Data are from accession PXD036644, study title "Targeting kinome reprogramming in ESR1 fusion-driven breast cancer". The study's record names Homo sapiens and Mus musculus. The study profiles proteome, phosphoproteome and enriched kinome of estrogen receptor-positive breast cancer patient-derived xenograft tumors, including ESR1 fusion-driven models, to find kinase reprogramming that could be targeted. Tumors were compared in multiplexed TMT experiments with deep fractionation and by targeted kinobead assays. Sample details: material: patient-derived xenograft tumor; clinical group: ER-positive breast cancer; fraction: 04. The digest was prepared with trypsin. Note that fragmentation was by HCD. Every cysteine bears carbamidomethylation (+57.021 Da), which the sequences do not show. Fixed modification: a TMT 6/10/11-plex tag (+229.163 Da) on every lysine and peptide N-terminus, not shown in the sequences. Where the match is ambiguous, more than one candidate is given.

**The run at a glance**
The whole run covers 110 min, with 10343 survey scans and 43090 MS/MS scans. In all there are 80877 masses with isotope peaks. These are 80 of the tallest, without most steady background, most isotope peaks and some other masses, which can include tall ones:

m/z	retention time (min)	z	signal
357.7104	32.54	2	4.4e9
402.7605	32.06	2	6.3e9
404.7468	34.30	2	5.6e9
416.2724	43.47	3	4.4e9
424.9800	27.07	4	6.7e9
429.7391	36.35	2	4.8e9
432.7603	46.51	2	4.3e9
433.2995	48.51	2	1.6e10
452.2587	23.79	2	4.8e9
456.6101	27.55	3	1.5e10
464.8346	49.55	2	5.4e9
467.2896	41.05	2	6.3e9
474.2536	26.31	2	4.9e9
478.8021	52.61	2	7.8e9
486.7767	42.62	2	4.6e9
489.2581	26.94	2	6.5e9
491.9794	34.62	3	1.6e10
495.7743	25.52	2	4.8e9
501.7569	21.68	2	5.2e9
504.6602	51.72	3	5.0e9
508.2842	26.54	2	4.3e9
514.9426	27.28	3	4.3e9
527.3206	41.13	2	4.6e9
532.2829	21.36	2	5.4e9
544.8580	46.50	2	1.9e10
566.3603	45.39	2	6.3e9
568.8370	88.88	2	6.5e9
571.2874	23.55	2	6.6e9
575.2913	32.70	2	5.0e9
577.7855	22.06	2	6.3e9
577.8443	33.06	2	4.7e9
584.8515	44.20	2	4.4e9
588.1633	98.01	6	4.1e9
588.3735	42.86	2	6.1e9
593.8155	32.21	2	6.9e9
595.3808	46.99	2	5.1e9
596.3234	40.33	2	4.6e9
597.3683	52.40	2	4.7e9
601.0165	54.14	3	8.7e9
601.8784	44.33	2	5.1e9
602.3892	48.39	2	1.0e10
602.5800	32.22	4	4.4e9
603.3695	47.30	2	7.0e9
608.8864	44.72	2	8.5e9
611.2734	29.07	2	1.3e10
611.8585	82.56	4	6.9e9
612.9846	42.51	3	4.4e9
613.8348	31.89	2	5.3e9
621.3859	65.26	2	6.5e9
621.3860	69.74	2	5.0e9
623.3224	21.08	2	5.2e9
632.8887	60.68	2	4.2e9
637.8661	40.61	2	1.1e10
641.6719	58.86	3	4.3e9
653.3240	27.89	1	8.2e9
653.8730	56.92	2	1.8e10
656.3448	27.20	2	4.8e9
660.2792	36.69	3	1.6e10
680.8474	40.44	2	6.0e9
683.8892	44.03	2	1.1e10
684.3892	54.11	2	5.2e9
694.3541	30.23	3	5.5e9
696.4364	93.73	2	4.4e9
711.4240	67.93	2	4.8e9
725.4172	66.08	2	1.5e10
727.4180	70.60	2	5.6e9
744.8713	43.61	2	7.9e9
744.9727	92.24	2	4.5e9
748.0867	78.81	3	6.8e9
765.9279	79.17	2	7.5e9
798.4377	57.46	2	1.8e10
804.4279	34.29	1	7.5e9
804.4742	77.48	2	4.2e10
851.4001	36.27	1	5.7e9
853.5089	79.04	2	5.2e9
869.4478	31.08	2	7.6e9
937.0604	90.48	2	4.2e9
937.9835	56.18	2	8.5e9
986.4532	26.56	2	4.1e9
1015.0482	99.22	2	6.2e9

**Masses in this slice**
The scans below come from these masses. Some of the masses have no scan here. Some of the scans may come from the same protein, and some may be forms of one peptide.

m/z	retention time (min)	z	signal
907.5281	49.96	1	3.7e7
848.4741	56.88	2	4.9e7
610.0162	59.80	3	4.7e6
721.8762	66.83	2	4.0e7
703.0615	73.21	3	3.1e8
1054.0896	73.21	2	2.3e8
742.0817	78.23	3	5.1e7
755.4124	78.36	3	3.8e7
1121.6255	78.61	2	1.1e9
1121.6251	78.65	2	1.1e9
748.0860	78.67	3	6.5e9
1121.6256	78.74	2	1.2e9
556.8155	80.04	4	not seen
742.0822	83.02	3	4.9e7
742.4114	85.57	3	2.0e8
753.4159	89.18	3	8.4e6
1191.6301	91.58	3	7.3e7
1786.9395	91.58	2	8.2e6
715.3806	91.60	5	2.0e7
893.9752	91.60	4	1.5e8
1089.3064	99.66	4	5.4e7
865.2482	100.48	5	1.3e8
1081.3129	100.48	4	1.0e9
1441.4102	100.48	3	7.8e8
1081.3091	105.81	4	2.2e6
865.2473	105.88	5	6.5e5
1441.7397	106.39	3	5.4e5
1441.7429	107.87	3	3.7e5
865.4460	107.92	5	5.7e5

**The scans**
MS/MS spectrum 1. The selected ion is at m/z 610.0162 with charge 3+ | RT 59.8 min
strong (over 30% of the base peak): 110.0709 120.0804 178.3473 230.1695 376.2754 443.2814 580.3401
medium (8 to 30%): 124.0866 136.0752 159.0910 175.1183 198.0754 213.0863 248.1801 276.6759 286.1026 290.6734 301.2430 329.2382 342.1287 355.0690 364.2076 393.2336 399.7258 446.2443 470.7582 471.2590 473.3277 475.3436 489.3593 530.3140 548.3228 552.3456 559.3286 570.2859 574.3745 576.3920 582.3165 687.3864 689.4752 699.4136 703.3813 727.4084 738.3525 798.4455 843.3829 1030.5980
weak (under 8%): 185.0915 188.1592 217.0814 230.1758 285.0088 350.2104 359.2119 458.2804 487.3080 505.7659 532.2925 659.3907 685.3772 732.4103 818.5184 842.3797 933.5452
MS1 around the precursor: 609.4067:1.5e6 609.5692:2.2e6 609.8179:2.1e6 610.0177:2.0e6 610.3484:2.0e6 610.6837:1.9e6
Putative peptide: VNHFAPDELTVK (prob. 0.99)
Fragment annotation: y1 at 376.2754 | y2 at 475.3436 | y3 at 576.3920 | y4 at 689.4752 | y5 at 818.5184 | y6 at 933.5452 | y7 at 1030.5980 | b1 at 329.2382 | b2 at 443.2814 | b3 at 580.3401 | b3^2 at 290.6734 | b4 at 727.4084 | b4^2 at 364.2076 | b5 at 798.4455 | b5^2 at 399.7258 | b7^2 at 505.7659 | b8^2 at 570.2859 | a1 at 301.2430 | a3 at 552.3456 | a4 at 699.4136 | internal PD-CO at 185.0915 | internal PD at 213.0863 | internal PDE at 342.1287 | imm H at 110.0709 | imm F at 120.0804 | cleaved tag at 230.1695

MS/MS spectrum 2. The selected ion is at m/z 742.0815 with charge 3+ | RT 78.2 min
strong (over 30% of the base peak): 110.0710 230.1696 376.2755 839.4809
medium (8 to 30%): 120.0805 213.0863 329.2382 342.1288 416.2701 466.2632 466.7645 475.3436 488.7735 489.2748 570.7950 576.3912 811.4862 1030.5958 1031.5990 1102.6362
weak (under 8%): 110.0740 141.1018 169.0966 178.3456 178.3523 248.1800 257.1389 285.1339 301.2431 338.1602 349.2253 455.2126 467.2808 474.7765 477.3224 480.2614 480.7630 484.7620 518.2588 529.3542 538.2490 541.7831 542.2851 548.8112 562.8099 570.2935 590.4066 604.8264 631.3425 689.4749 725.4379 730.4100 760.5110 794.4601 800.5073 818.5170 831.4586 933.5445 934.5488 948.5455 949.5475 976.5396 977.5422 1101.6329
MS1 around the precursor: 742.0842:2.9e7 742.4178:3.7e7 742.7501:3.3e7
Against scan 1, the neutral mass is about 396.20 Da heavier. Recurring here: that scan's b1, y1, y2, y3, y4, y5, y6 and y7. Moved by the same mass, divided by the ion's charge: that scan's b2 to 839.4809 (b6 here), b3 to 976.5396 (b7 here), b3^2 to 488.7735 (b7^2 here).
Putative peptide: VSLD[Dehydrated]VNHFAPDELTVK (prob. 0.85)
Fragment annotation: y1 at 376.2755 | y2 at 475.3436 | y3 at 576.3912 | y4 at 689.4749 | y5 at 818.5170 | y6 at 933.5445 | y6^2 at 467.2808 | y7 at 1030.5958 | y8 at 1101.6329 | b1 at 329.2382 | b2 at 416.2701 | b3 at 529.3542 | b5 at 725.4379 | b6 at 839.4809 | b7 at 976.5396 | b7^2 at 488.7735 | y5-H2O at 800.5073 | b7-NH3^2 at 480.2614 | a1 at 301.2431 | a6 at 811.4862 | a7 at 948.5455 | internal AP-CO at 141.1018 | internal AP at 169.0966 | internal PD at 213.0863 | internal HF-CO at 257.1389 | internal HF at 285.1339 | internal PDE at 342.1288 | internal PDEL at 455.2126 | imm H at 110.0710 | imm F at 120.0805 | cleaved tag at 230.1696 | b7-NH3^2 iso1 at 480.7630 | b7^2 iso1 at 489.2748 | y6 iso1 at 934.5488

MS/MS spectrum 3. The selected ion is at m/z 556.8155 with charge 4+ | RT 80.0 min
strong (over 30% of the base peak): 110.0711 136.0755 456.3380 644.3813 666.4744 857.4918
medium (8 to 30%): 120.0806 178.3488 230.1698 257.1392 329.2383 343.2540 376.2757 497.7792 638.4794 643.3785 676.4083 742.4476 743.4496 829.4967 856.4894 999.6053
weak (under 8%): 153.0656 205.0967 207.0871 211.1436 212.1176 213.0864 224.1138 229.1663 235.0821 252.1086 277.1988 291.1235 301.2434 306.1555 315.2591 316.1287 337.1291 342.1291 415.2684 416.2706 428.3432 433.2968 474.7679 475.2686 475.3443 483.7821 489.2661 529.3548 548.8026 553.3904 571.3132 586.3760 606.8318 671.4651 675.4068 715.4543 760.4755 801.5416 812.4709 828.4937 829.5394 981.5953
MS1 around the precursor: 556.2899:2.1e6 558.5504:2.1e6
Putative peptide: VSLDVNHFAPD[Dehydrated]ELTVK (prob. 0.45); VSLDVNHFAPDELT[Dehydrated]VK (prob. 0.40)
The doubt is over which residue is modified.
Fragment annotation (best match): y1 at 376.2757 | y2 at 475.3443 | b1 at 329.2383 | b2 at 416.2706 | b3 at 529.3548 | b4 at 644.3813 | b5 at 743.4496 | b6 at 857.4918 | b7^2 at 497.7792 | b8^2 at 571.3132 | b9^2 at 606.8318 | y4-H2O at 671.4651 | b7-NH3^2 at 489.2661 | a1 at 301.2434 | a5 at 715.4543 | a6 at 829.4967 | imm H at 110.0711 | imm F at 120.0806 | cleaved tag at 230.1698

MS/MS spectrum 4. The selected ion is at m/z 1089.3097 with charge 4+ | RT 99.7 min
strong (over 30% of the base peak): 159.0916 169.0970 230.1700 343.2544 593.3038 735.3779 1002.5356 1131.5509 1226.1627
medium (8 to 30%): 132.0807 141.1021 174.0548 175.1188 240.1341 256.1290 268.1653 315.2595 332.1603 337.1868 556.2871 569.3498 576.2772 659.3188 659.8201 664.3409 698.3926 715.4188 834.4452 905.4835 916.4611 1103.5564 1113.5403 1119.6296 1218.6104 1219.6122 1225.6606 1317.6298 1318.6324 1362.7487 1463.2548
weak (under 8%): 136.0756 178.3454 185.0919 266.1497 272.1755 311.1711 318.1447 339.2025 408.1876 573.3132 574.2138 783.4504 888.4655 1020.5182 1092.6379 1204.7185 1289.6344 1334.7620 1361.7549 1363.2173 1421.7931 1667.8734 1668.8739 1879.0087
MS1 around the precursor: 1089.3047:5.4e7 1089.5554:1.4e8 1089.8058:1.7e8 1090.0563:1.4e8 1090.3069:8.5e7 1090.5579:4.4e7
Putative peptide: LPEEW[Dioxidation]SQWLGGSSWPGYVRPLPPAAIESPAVAAPAYSR (prob. 0.40)
Fragment annotation: y1 at 175.1188 | y5 at 593.3038 | y6 at 664.3409 | y7 at 735.3779 | y8 at 834.4452 | y9 at 905.4835 | y10 at 1002.5356 | y12 at 1218.6104 | y17 at 1667.8734 | y24^2 at 1225.6606 | y34^3 at 1219.6122 | b1 at 343.2544 | b3 at 569.3498 | b4 at 698.3926 | b5 at 916.4611 | b7 at 1131.5509 | b8 at 1317.6298 | y3-NH3 at 408.1876 | y5-NH3 at 576.2772 | b7-H2O at 1113.5403 | a1 at 315.2595 | a5 at 888.4655 | a7 at 1103.5564 | a8 at 1289.6344 | internal PA-CO at 141.1021 | internal PA at 169.0970 | internal SP at 185.0919 | internal PAA at 240.1341 | internal SPA at 256.1290 | internal PPA at 266.1497 | internal PAV at 268.1653 | internal AAPA at 311.1711 | internal PGY at 318.1447 | internal PAY at 332.1603 | internal PPAA at 337.1868 | internal PAVA at 339.2025 | internal PGYVR at 573.3132 | internal PEEW[Dioxidation] at 574.2138 | imm Y at 136.0756 | imm W at 159.0916 | cleaved tag at 230.1700 | b8 iso1 at 1318.6324 | y17 iso1 at 1668.8739

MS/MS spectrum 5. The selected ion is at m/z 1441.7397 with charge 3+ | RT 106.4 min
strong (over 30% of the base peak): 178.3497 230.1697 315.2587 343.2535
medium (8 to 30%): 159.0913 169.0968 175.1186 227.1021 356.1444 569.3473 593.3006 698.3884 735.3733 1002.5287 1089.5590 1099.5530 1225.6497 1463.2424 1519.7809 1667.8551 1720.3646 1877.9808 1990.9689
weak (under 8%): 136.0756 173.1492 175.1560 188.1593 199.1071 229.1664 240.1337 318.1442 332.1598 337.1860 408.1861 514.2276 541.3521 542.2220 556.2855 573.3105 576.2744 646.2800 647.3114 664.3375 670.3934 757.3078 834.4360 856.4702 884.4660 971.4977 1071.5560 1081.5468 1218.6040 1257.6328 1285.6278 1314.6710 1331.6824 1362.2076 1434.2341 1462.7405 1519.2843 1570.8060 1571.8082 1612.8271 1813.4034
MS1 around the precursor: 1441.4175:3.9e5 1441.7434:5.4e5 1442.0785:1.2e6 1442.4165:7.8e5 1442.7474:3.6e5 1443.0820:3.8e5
Putative peptide: no peptide assigned

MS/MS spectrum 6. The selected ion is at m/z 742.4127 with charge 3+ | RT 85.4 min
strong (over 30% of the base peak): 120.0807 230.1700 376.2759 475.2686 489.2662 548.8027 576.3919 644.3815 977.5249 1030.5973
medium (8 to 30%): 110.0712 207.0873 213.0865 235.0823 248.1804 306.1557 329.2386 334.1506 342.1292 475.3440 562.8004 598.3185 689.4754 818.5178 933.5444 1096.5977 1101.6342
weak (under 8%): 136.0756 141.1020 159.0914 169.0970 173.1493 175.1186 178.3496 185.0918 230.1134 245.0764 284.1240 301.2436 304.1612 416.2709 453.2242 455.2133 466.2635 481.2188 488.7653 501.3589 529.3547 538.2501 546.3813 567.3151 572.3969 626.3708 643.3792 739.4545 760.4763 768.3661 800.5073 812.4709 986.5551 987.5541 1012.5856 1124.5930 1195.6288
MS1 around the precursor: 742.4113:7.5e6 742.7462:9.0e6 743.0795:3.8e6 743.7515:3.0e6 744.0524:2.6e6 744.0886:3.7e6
Against scan 2, this peptide measures about 0.99 Da heavier. The peaks in common include scan 2's y1, y2, y3, y4, y5, y6, y7 and y8. Shifted by that mass, divided by the ion's charge: that scan's b7 to 977.5249, b7^2 to 489.2662.
Putative peptide: VSLDVN[Ammonia-loss]HFAPDELTVK (prob. 0.70)
Fragment annotation: y1 at 376.2759 | y2 at 475.3440 | y3 at 576.3919 | y4 at 689.4754 | y5 at 818.5178 | y6 at 933.5444 | y7 at 1030.5973 | y8 at 1101.6342 | b1 at 329.2386 | b2 at 416.2709 | b3 at 529.3547 | b4 at 644.3815 | b7 at 977.5249 | b7^2 at 489.2662 | b8 at 1124.5930 | b8^2 at 562.8004 | b9 at 1195.6288 | b9^2 at 598.3185 | y5-H2O at 800.5073 | y7-H2O at 1012.5856 | b4-H2O at 626.3708 | a1 at 301.2436 | a3 at 501.3589 | a8 at 1096.5977 | internal AP-CO at 141.1020 | internal AP at 169.0970 | internal PD-CO at 185.0918 | internal N[Ammonia-loss]H-CO at 207.0873 | internal PD at 213.0865 | internal N[Ammonia-loss]H at 235.0823 | internal DE at 245.0764 | internal APD at 284.1240 | internal VN[Ammonia-loss]H at 334.1506 | internal PDE at 342.1292 | internal HFAP at 453.2242 | internal PDEL at 455.2133 | internal VN[Ammonia-loss]HF at 481.2188 | imm H at 110.0712 | imm F at 120.0807 | cleaved tag at 230.1700

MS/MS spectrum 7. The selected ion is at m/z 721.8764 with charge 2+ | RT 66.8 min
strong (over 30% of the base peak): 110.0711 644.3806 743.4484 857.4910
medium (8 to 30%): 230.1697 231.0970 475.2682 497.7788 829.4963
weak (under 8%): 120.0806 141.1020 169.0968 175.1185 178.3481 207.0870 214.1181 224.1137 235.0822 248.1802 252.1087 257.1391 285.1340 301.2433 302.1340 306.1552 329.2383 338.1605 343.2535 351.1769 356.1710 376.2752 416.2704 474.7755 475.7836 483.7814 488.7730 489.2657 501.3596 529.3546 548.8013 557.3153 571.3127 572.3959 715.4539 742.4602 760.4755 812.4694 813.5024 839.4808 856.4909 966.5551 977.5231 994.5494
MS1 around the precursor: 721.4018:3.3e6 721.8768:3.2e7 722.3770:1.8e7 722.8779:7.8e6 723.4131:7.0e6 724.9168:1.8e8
Relative to scan 2, the neutral mass is about 781.48 Da lighter. Recurring here: scan 2's b1, b2 and b3.
Putative peptide: VSLDVNHFAPD (prob. 0.99)
Fragment annotation: y2 at 231.0970 | y3 at 302.1340 | b1 at 329.2383 | b2 at 416.2704 | b3 at 529.3546 | b4 at 644.3806 | b5 at 743.4484 | b6 at 857.4910 | b7 at 994.5494 | b7^2 at 497.7788 | b8^2 at 571.3127 | b6-H2O at 839.4808 | b7-NH3 at 977.5231 | b7-H2O^2 at 488.7730 | b7-NH3^2 at 489.2657 | a1 at 301.2433 | a3 at 501.3596 | a5 at 715.4539 | a6 at 829.4963 | a7 at 966.5551 | internal AP-CO at 141.1020 | internal AP at 169.0968 | internal VN at 214.1181 | internal NH-CO at 224.1137 | internal NH at 252.1087 | internal HF-CO at 257.1391 | internal HF at 285.1340 | internal VNH at 351.1769 | internal HFA at 356.1710 | imm H at 110.0711 | imm F at 120.0806 | cleaved tag at 230.1697

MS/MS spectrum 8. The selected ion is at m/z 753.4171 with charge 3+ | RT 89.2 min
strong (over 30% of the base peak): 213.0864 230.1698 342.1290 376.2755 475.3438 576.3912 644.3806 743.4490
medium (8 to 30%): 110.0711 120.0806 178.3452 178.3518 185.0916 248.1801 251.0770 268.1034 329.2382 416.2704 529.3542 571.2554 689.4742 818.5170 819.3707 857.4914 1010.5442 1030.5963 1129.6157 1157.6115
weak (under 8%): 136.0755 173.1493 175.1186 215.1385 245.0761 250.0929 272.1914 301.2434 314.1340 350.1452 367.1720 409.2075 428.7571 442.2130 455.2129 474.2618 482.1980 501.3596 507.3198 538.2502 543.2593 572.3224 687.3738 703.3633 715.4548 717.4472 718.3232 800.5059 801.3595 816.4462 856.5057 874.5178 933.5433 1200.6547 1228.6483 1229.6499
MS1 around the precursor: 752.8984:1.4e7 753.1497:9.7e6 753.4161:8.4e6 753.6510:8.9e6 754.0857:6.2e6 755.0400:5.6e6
Against scan 2, this peptide measures about 34.01 Da heavier. The peaks in common include scan 2's b3, y1, y2, y3, y4, y5, y6 and y7. Shifted by that mass: scan 2's b7 to 1010.5442.
Putative peptide: VSLDVNH[Oxidation]FAPDELTVK (prob. 0.90)
Fragment annotation: y1 at 376.2755 | y2 at 475.3438 | y3 at 576.3912 | y4 at 689.4742 | y5 at 818.5170 | y6 at 933.5433 | y7 at 1030.5963 | b1 at 329.2382 | b2 at 416.2704 | b3 at 529.3542 | b4 at 644.3806 | b5 at 743.4490 | b6 at 857.4914 | b7 at 1010.5442 | b8 at 1157.6115 | b9 at 1228.6483 | y5-H2O at 800.5059 | a1 at 301.2434 | a3 at 501.3596 | a5 at 715.4548 | a9 at 1200.6547 | precursor^2 at 1129.6157 | internal PD-CO at 185.0916 | internal PD at 213.0864 | internal LT at 215.1385 | internal DE at 245.0761 | internal NH[Oxidation] at 268.1034 | internal PDE at 342.1290 | internal VNH[Oxidation] at 367.1720 | internal PDEL at 455.2129 | internal DVNH[Oxidation] at 482.1980 | imm H at 110.0711 | imm F at 120.0806 | cleaved tag at 230.1698 | b9 iso1 at 1229.6499

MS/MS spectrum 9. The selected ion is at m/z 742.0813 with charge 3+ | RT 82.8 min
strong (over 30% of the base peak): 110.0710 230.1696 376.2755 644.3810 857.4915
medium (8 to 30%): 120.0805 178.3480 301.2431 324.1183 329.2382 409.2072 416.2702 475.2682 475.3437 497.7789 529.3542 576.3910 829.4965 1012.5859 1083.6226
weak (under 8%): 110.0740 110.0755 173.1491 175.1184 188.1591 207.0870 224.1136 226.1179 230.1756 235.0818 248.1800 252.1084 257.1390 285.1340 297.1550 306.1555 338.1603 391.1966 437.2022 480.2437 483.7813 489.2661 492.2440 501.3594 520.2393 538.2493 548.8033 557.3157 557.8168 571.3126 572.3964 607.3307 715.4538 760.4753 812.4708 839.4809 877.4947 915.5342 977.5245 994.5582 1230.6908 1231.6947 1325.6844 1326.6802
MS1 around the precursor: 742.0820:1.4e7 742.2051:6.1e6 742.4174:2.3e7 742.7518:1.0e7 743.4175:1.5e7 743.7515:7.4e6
The same precursor as scan 2, but 5 min later. A modification may sit on another residue here, which would move the fragments between the two sites. Recurring here: scan 2's b1, b2, b3, y1, y2 and y3.
Putative peptide: VSLDVNHFAPD[Dehydrated]ELTVK (prob. 0.80); VSLDVNHFAPDE[Dehydrated]LTVK (prob. 0.05)
The doubt is over which residue is modified.
Fragment annotation (best match): y1 at 376.2755 | y2 at 475.3437 | y3 at 576.3910 | y6 at 915.5342 | y7 at 1012.5859 | y8 at 1083.6226 | y9 at 1230.6908 | b1 at 329.2382 | b2 at 416.2702 | b3 at 529.3542 | b4 at 644.3810 | b6 at 857.4915 | b7 at 994.5582 | b7^2 at 497.7789 | b8^2 at 571.3126 | y9-NH3^2 at 607.3307 | b6-H2O at 839.4809 | b7-NH3 at 977.5245 | b7-NH3^2 at 489.2661 | a1 at 301.2431 | a3 at 501.3594 | a6 at 829.4965 | internal NH-CO at 224.1136 | internal NH at 252.1084 | internal HF-CO at 257.1390 | internal HF at 285.1340 | internal PD[Dehydrated]E at 324.1183 | internal PD[Dehydrated]EL at 437.2022 | internal PD[Dehydrated]ELT at 538.2493 | imm H at 110.0710 | imm F at 120.0805 | cleaved tag at 230.1696 | y9 iso1 at 1231.6947

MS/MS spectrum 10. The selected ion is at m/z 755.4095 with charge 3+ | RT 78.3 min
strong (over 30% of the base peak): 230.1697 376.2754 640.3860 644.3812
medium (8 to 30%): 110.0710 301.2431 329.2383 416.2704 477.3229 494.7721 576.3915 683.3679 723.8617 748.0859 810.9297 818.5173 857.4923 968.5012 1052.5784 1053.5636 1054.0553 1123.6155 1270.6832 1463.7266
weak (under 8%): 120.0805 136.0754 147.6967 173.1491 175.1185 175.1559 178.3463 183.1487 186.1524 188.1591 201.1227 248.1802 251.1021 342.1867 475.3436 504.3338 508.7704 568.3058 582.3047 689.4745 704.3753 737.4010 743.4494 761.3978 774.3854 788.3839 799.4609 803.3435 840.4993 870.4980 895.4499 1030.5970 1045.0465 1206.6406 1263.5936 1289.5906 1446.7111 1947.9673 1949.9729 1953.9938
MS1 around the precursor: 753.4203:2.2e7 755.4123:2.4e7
Against scan 8, the neutral mass is about 5.98 Da heavier. The peaks in common include that scan's b4, b5, b6, y1, y2, y3, y4 and y5.
Putative peptide: VSLDVNHFAPDELTVK with a sodium ion in place of a proton (+21.982 Da); the site is not settled (prob. 0.90)
Fragment annotation: y1 at 376.2754 | y2 at 475.3436 | y3 at 576.3915 | y4 at 689.4745 | y5 at 818.5173 | y7 at 1052.5784 | y8 at 1123.6155 | y9 at 1270.6832 | y10^2 at 704.3753 | y11^2 at 761.3978 | y12^2 at 810.9297 | y15^2 at 968.5012 | b1 at 329.2383 | b2 at 416.2704 | b4 at 644.3812 | b5 at 743.4494 | b6 at 857.4923 | b11 at 1446.7111 | b11^2 at 723.8617 | b12^2 at 788.3839 | b14^2 at 895.4499 | a1 at 301.2431 | internal SL at 201.1227 | imm H at 110.0710 | imm F at 120.0805 | cleaved tag at 230.1697

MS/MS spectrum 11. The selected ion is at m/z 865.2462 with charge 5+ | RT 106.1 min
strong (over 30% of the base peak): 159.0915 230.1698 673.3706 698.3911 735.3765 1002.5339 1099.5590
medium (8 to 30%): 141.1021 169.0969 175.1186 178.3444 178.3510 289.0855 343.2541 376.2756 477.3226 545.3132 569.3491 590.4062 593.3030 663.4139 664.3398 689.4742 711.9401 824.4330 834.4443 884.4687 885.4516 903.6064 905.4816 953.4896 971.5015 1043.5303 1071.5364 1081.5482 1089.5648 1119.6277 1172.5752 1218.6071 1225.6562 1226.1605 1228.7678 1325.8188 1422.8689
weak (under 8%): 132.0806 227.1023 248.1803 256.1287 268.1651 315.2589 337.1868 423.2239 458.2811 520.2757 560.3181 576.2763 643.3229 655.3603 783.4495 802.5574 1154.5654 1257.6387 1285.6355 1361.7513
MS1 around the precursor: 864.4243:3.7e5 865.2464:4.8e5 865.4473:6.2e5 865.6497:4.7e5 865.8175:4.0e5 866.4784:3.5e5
Putative peptide: LPEEWSQWLGGSSWPGYVRPLPPAAIESPAVAAPAYSR (prob. 0.90)
Fragment annotation: y1 at 175.1186 | y5 at 593.3030 | y6 at 664.3398 | y7 at 735.3765 | y8 at 834.4443 | y9 at 905.4816 | y10 at 1002.5339 | y11 at 1089.5648 | y12 at 1218.6071 | y24^2 at 1225.6562 | b1 at 343.2541 | b3 at 569.3491 | b4 at 698.3911 | b5 at 884.4687 | b6 at 971.5015 | b7 at 1099.5590 | b8 at 1285.6355 | y5-NH3 at 576.2763 | b6-H2O at 953.4896 | b7-H2O at 1081.5482 | a1 at 315.2589 | a8 at 1257.6387 | internal PA-CO at 141.1021 | internal PA at 169.0969 | internal PE at 227.1023 | internal SPA at 256.1287 | internal PAV at 268.1651 | internal PPAA at 337.1868 | imm W at 159.0915 | cleaved tag at 230.1698 | y24^2 iso1 at 1226.1605

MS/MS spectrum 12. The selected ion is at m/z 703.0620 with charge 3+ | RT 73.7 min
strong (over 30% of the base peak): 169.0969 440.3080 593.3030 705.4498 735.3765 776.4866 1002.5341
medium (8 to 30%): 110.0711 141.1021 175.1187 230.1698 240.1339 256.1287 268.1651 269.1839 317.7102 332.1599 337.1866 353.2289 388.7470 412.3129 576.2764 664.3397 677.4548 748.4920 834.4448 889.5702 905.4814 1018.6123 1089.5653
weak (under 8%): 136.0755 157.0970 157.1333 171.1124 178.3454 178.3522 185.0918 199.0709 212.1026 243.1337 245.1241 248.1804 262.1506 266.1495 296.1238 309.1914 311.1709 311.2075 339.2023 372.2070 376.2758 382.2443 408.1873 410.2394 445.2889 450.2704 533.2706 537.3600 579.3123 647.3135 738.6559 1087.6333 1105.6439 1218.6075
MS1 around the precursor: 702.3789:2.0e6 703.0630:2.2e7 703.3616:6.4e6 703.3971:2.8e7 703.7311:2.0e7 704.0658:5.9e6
Relative to scan 11, the neutral mass is about 2215.03 Da lighter. Recurring here: scan 11's y5, y6, y7, y8, y9, y10, y11 and y12.
Putative peptide: PLPPAAIESPAVAAPAYSR (prob. 0.99)
Fragment annotation: y1 at 175.1187 | y2 at 262.1506 | y5 at 593.3030 | y6 at 664.3397 | y7 at 735.3765 | y8 at 834.4448 | y9 at 905.4814 | y10 at 1002.5341 | y11 at 1089.5653 | y12 at 1218.6075 | b2 at 440.3080 | b3 at 537.3600 | b5 at 705.4498 | b6 at 776.4866 | b7 at 889.5702 | b8 at 1018.6123 | b9 at 1105.6439 | y2-NH3 at 245.1241 | y3-NH3 at 408.1873 | y5-NH3 at 576.2764 | y6-NH3 at 647.3135 | b9-H2O at 1087.6333 | a2 at 412.3129 | a5 at 677.4548 | a6 at 748.4920 | internal PA-CO at 141.1021 | internal SP-CO at 157.0970 | internal PA at 169.0969 | internal AV at 171.1124 | internal SP at 185.0918 | internal PAA at 240.1339 | internal IE at 243.1337 | internal SPA at 256.1287 | internal PPA at 266.1495 | internal PAV at 268.1651 | internal AAPA at 311.1709 | internal PAY at 332.1599 | internal PPAA at 337.1866 | internal PAVA at 339.2023 | internal PAVAA at 410.2394 | internal PPAAI at 450.2704 | internal PPAAIE at 579.3123 | imm Y at 136.0755 | cleaved tag at 230.1698

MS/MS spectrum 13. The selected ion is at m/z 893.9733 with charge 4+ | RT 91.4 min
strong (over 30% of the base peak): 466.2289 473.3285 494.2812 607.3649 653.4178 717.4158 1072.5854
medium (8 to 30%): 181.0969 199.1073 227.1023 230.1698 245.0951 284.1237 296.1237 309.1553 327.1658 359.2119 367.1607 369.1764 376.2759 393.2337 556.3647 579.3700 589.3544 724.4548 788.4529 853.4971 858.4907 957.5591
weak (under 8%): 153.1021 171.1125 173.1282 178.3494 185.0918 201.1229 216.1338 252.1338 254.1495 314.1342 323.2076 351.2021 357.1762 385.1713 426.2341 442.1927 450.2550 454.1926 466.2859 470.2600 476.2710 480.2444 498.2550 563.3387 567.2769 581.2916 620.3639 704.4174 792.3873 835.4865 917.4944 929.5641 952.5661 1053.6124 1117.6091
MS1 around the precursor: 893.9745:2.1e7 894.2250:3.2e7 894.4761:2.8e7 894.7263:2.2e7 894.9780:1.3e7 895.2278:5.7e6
Putative peptide: YTLPPGVDPTQVSSSLSPEGTLTVEAPM[Oxidation]PK (prob. 0.90)
Fragment annotation: y1 at 376.2759 | y2 at 473.3285 | y3 at 620.3639 | y4 at 717.4158 | y4^2 at 359.2119 | y5 at 788.4529 | y6 at 917.4944 | y8 at 1117.6091 | b1 at 393.2337 | b2 at 494.2812 | b3 at 607.3649 | b4 at 704.4174 | b6 at 858.4907 | b7 at 957.5591 | b8 at 1072.5854 | y3-CH4SO at 556.3647 | y4-CH4SO at 653.4178 | y5-CH4SO at 724.4548 | y6-CH4SO at 853.4971 | y7-CH4SO at 952.5661 | y8-CH4SO at 1053.6124 | b2-H2O at 476.2710 | b3-H2O at 589.3544 | a2 at 466.2859 | a3 at 579.3700 | a7 at 929.5641 | internal PT-CO at 171.1125 | internal SL-CO at 173.1282 | internal PT-H2O at 181.0969 | internal SP at 185.0918 | internal PT at 199.1073 | internal SL at 201.1229 | internal PE at 227.1023 | internal PM[Oxidation] at 245.0951 | internal PPG at 252.1338 | internal PGV at 254.1495 | internal PEG at 284.1237 | internal DPT-H2O at 296.1237 | internal PTQ-H2O at 309.1553 | internal DPT at 314.1342 | internal PTQ at 327.1658 | internal PPGV at 351.2021 | internal PGVD at 369.1764 | internal PEGT at 385.1713 | internal PTQV at 426.2341 | internal DPTQ at 442.1927 | internal PPGVD at 466.2289 | internal PEGTL at 498.2550 | internal PGVDPT at 567.2769 | cleaved tag at 230.1698

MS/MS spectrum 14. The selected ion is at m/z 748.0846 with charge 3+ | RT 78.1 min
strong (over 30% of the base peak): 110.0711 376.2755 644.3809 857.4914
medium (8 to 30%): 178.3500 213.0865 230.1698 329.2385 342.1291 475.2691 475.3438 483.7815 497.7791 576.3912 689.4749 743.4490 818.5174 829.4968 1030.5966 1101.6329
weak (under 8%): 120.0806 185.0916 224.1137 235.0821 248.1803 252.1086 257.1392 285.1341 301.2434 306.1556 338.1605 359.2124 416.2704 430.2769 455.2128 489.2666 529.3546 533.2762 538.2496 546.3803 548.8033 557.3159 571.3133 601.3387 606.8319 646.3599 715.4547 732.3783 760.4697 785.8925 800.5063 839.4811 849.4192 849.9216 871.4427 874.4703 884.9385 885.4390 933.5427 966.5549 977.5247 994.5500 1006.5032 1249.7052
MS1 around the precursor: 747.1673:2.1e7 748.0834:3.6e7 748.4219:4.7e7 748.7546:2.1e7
Compared with scan 8, the neutral mass is about 16.00 Da lighter. Shared peaks include that scan's b6, y1, y2, y3, y4, y5, y6 and y7. Shifted by that mass: that scan's b7 to 994.5500.
Putative peptide: VSLDVNHFAPDELTVK (prob. 0.99)
Fragment annotation: y1 at 376.2755 | y2 at 475.3438 | y3 at 576.3912 | y4 at 689.4749 | y5 at 818.5174 | y6 at 933.5427 | y7 at 1030.5966 | y8 at 1101.6329 | b1 at 329.2385 | b2 at 416.2704 | b3 at 529.3546 | b4 at 644.3809 | b5 at 743.4490 | b6 at 857.4914 | b7 at 994.5500 | b7^2 at 497.7791 | b8^2 at 571.3133 | b9^2 at 606.8319 | y5-H2O at 800.5063 | b6-H2O at 839.4811 | b7-NH3 at 977.5247 | b7-NH3^2 at 489.2666 | a1 at 301.2434 | a5 at 715.4547 | a6 at 829.4968 | a7 at 966.5549 | internal PD-CO at 185.0916 | internal PD at 213.0865 | internal NH-CO at 224.1137 | internal NH at 252.1086 | internal HF-CO at 257.1392 | internal HF at 285.1341 | internal PDE at 342.1291 | internal PDEL at 455.2128 | imm H at 110.0711 | imm F at 120.0806 | cleaved tag at 230.1698

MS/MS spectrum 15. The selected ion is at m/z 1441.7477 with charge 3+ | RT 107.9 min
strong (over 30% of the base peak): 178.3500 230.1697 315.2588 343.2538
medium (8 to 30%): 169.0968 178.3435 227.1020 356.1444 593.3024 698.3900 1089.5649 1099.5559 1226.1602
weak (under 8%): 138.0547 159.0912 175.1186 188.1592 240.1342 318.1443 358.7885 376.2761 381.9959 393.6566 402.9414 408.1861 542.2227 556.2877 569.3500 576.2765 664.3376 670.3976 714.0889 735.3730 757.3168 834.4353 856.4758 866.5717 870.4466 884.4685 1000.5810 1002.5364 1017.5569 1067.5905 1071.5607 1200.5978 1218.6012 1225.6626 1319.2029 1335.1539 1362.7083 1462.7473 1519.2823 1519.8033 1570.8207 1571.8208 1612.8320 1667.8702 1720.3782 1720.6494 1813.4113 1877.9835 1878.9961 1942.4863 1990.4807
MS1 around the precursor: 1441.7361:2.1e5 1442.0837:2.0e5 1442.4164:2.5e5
Putative peptide: LPEEWSQWLGGSSWPGYVRPLPPAAIESPAVAAPAYSR selected as M+1 (prob. 0.85)
Fragment annotation: y1 at 175.1186 | y5 at 593.3024 | y6 at 664.3376 | y7 at 735.3730 | y8 at 834.4353 | y10 at 1002.5364 | y11 at 1089.5649 | y12 at 1218.6012 | y16 at 1570.8207 | y17 at 1667.8702 | y19 at 1877.9835 | y20^2 at 1017.5569 | y24^2 at 1225.6626 | y29^2 at 1462.7473 | y30^2 at 1519.2823 | y37^2 at 1990.4807 | b1 at 343.2538 | b3 at 569.3500 | b4 at 698.3900 | b5 at 884.4685 | b7 at 1099.5559 | y3-NH3 at 408.1861 | y5-NH3 at 576.2765 | y11-H2O at 1071.5607 | y12-H2O at 1200.5978 | a1 at 315.2588 | a4 at 670.3976 | a5 at 856.4758 | internal PAA at 240.1342 | internal PGY at 318.1443 | internal PEE at 356.1444 | internal PEEW at 542.2227 | internal PEEWSQ at 757.3168 | imm W at 159.0912 | cleaved tag at 230.1697 | y24^2 iso1 at 1226.1602 | y16 iso1 at 1571.8208 | y19 iso1 at 1878.9961

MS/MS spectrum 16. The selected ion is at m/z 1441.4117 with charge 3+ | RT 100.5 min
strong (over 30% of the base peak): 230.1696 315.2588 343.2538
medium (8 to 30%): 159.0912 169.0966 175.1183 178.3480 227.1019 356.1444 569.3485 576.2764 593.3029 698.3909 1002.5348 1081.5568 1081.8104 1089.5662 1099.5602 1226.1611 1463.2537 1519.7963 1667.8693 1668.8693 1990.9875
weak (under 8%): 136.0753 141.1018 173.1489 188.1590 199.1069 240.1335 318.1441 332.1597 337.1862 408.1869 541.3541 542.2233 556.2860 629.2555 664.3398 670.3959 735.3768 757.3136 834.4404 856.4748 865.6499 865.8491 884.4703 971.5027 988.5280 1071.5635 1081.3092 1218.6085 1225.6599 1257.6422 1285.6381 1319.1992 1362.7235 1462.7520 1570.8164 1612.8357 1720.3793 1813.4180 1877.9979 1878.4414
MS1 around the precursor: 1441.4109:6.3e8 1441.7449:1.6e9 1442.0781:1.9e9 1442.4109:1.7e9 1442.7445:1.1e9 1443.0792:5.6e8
Same neutral mass as scan 11, in a different charge state, but 6 min earlier. Shared peaks include that scan's y5, y6, y7, y8, y10, y11, y12 and y24^2.
Putative peptide: LPEEWSQWLGGSSWPGYVRPLPPAAIESPAVAAPAYSR (prob. 0.99)
Fragment annotation: y1 at 175.1183 | y5 at 593.3029 | y6 at 664.3398 | y7 at 735.3768 | y8 at 834.4404 | y10 at 1002.5348 | y11 at 1089.5662 | y12 at 1218.6085 | y16 at 1570.8164 | y17 at 1667.8693 | y19 at 1877.9979 | y24^2 at 1225.6599 | y29^2 at 1462.7520 | b1 at 343.2538 | b3 at 569.3485 | b4 at 698.3909 | b5 at 884.4703 | b6 at 971.5027 | b7 at 1099.5602 | b8 at 1285.6381 | y3-NH3 at 408.1869 | y5-NH3 at 576.2764 | y11-H2O at 1071.5635 | b7-H2O at 1081.5568 | a1 at 315.2588 | a3 at 541.3541 | a4 at 670.3959 | a5 at 856.4748 | a8 at 1257.6422 | internal PA-CO at 141.1018 | internal PA at 169.0966 | internal PE-CO at 199.1069 | internal PE at 227.1019 | internal PAA at 240.1335 | internal PGY at 318.1441 | internal PAY at 332.1597 | internal PPAA at 337.1862 | internal PEE at 356.1444 | internal PEEW at 542.2233 | internal PEEWS at 629.2555 | internal PEEWSQ at 757.3136 | imm Y at 136.0753 | imm W at 159.0912 | cleaved tag at 230.1696 | y24^2 iso1 at 1226.1611 | y29^2 iso1 at 1463.2537 | y17 iso1 at 1668.8693

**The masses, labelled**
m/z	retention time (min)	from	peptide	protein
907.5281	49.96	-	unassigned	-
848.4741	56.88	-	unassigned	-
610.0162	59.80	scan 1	VNHFAPDELTVK	HSPB1
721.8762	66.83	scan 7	VSLDVNHFAPD	HSPB1
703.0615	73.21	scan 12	PLPPAAIESPAVAAPAYSR	HSPB1
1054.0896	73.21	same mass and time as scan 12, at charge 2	PLPPAAIESPAVAAPAYSR	HSPB1
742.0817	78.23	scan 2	VSLD[Dehydrated]VNHFAPDELTVK	HSPB1
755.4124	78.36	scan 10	VSLDVNHFAPDELTVK with a sodium ion in place of a proton (+21.982 Da); the site is not settled	HSPB1
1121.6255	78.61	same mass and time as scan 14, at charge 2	VSLDVNHFAPDELTVK	HSPB1
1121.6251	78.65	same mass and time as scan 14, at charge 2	VSLDVNHFAPDELTVK	HSPB1
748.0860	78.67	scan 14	VSLDVNHFAPDELTVK	HSPB1
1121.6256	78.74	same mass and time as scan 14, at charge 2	VSLDVNHFAPDELTVK	HSPB1
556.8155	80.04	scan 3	VSLDVNHFAPD[Dehydrated]ELTVK (site uncertain)	HSPB1
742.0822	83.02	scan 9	VSLDVNHFAPD[Dehydrated]ELTVK (site uncertain)	HSPB1
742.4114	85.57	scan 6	VSLDVN[Ammonia-loss]HFAPDELTVK (uncertain)	HSPB1, if the peptide is right
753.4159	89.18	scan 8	VSLDVNH[Oxidation]FAPDELTVK	HSPB1
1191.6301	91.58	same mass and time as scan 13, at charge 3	YTLPPGVDPTQVSSSLSPEGTLTVEAPM[Oxidation]PK	HSPB1
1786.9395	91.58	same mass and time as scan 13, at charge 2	YTLPPGVDPTQVSSSLSPEGTLTVEAPM[Oxidation]PK	HSPB1
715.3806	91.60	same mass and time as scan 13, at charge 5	YTLPPGVDPTQVSSSLSPEGTLTVEAPM[Oxidation]PK	HSPB1
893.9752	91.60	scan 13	YTLPPGVDPTQVSSSLSPEGTLTVEAPM[Oxidation]PK	HSPB1
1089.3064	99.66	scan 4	LPEEW[Dioxidation]SQWLGGSSWPGYVRPLPPAAIESPAVAAPAYSR (only a guess)	HSPB1, if the peptide is right
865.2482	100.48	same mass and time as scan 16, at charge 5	LPEEWSQWLGGSSWPGYVRPLPPAAIESPAVAAPAYSR	HSPB1
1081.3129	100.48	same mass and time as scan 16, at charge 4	LPEEWSQWLGGSSWPGYVRPLPPAAIESPAVAAPAYSR	HSPB1
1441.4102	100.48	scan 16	LPEEWSQWLGGSSWPGYVRPLPPAAIESPAVAAPAYSR	HSPB1
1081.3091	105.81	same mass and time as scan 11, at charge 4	LPEEWSQWLGGSSWPGYVRPLPPAAIESPAVAAPAYSR	HSPB1
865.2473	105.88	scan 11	LPEEWSQWLGGSSWPGYVRPLPPAAIESPAVAAPAYSR	HSPB1
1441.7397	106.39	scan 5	unassigned	-
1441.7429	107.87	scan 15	LPEEWSQWLGGSSWPGYVRPLPPAAIESPAVAAPAYSR selected as M+1	HSPB1
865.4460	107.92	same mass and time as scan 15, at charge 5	LPEEWSQWLGGSSWPGYVRPLPPAAIESPAVAAPAYSR selected as M+1	HSPB1

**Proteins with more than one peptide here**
- Scans 1, 2, 3, 7, 8, 9, 10, 11, 12, 13, 14, 15 and 16: 6 peptides of Heat shock protein beta-1 (HSPB1, P04792, Homo sapiens). These scans cover residues 38-75, 97-112 and 142-171 of its 205 residues. Scans 4 and 6 may belong here too.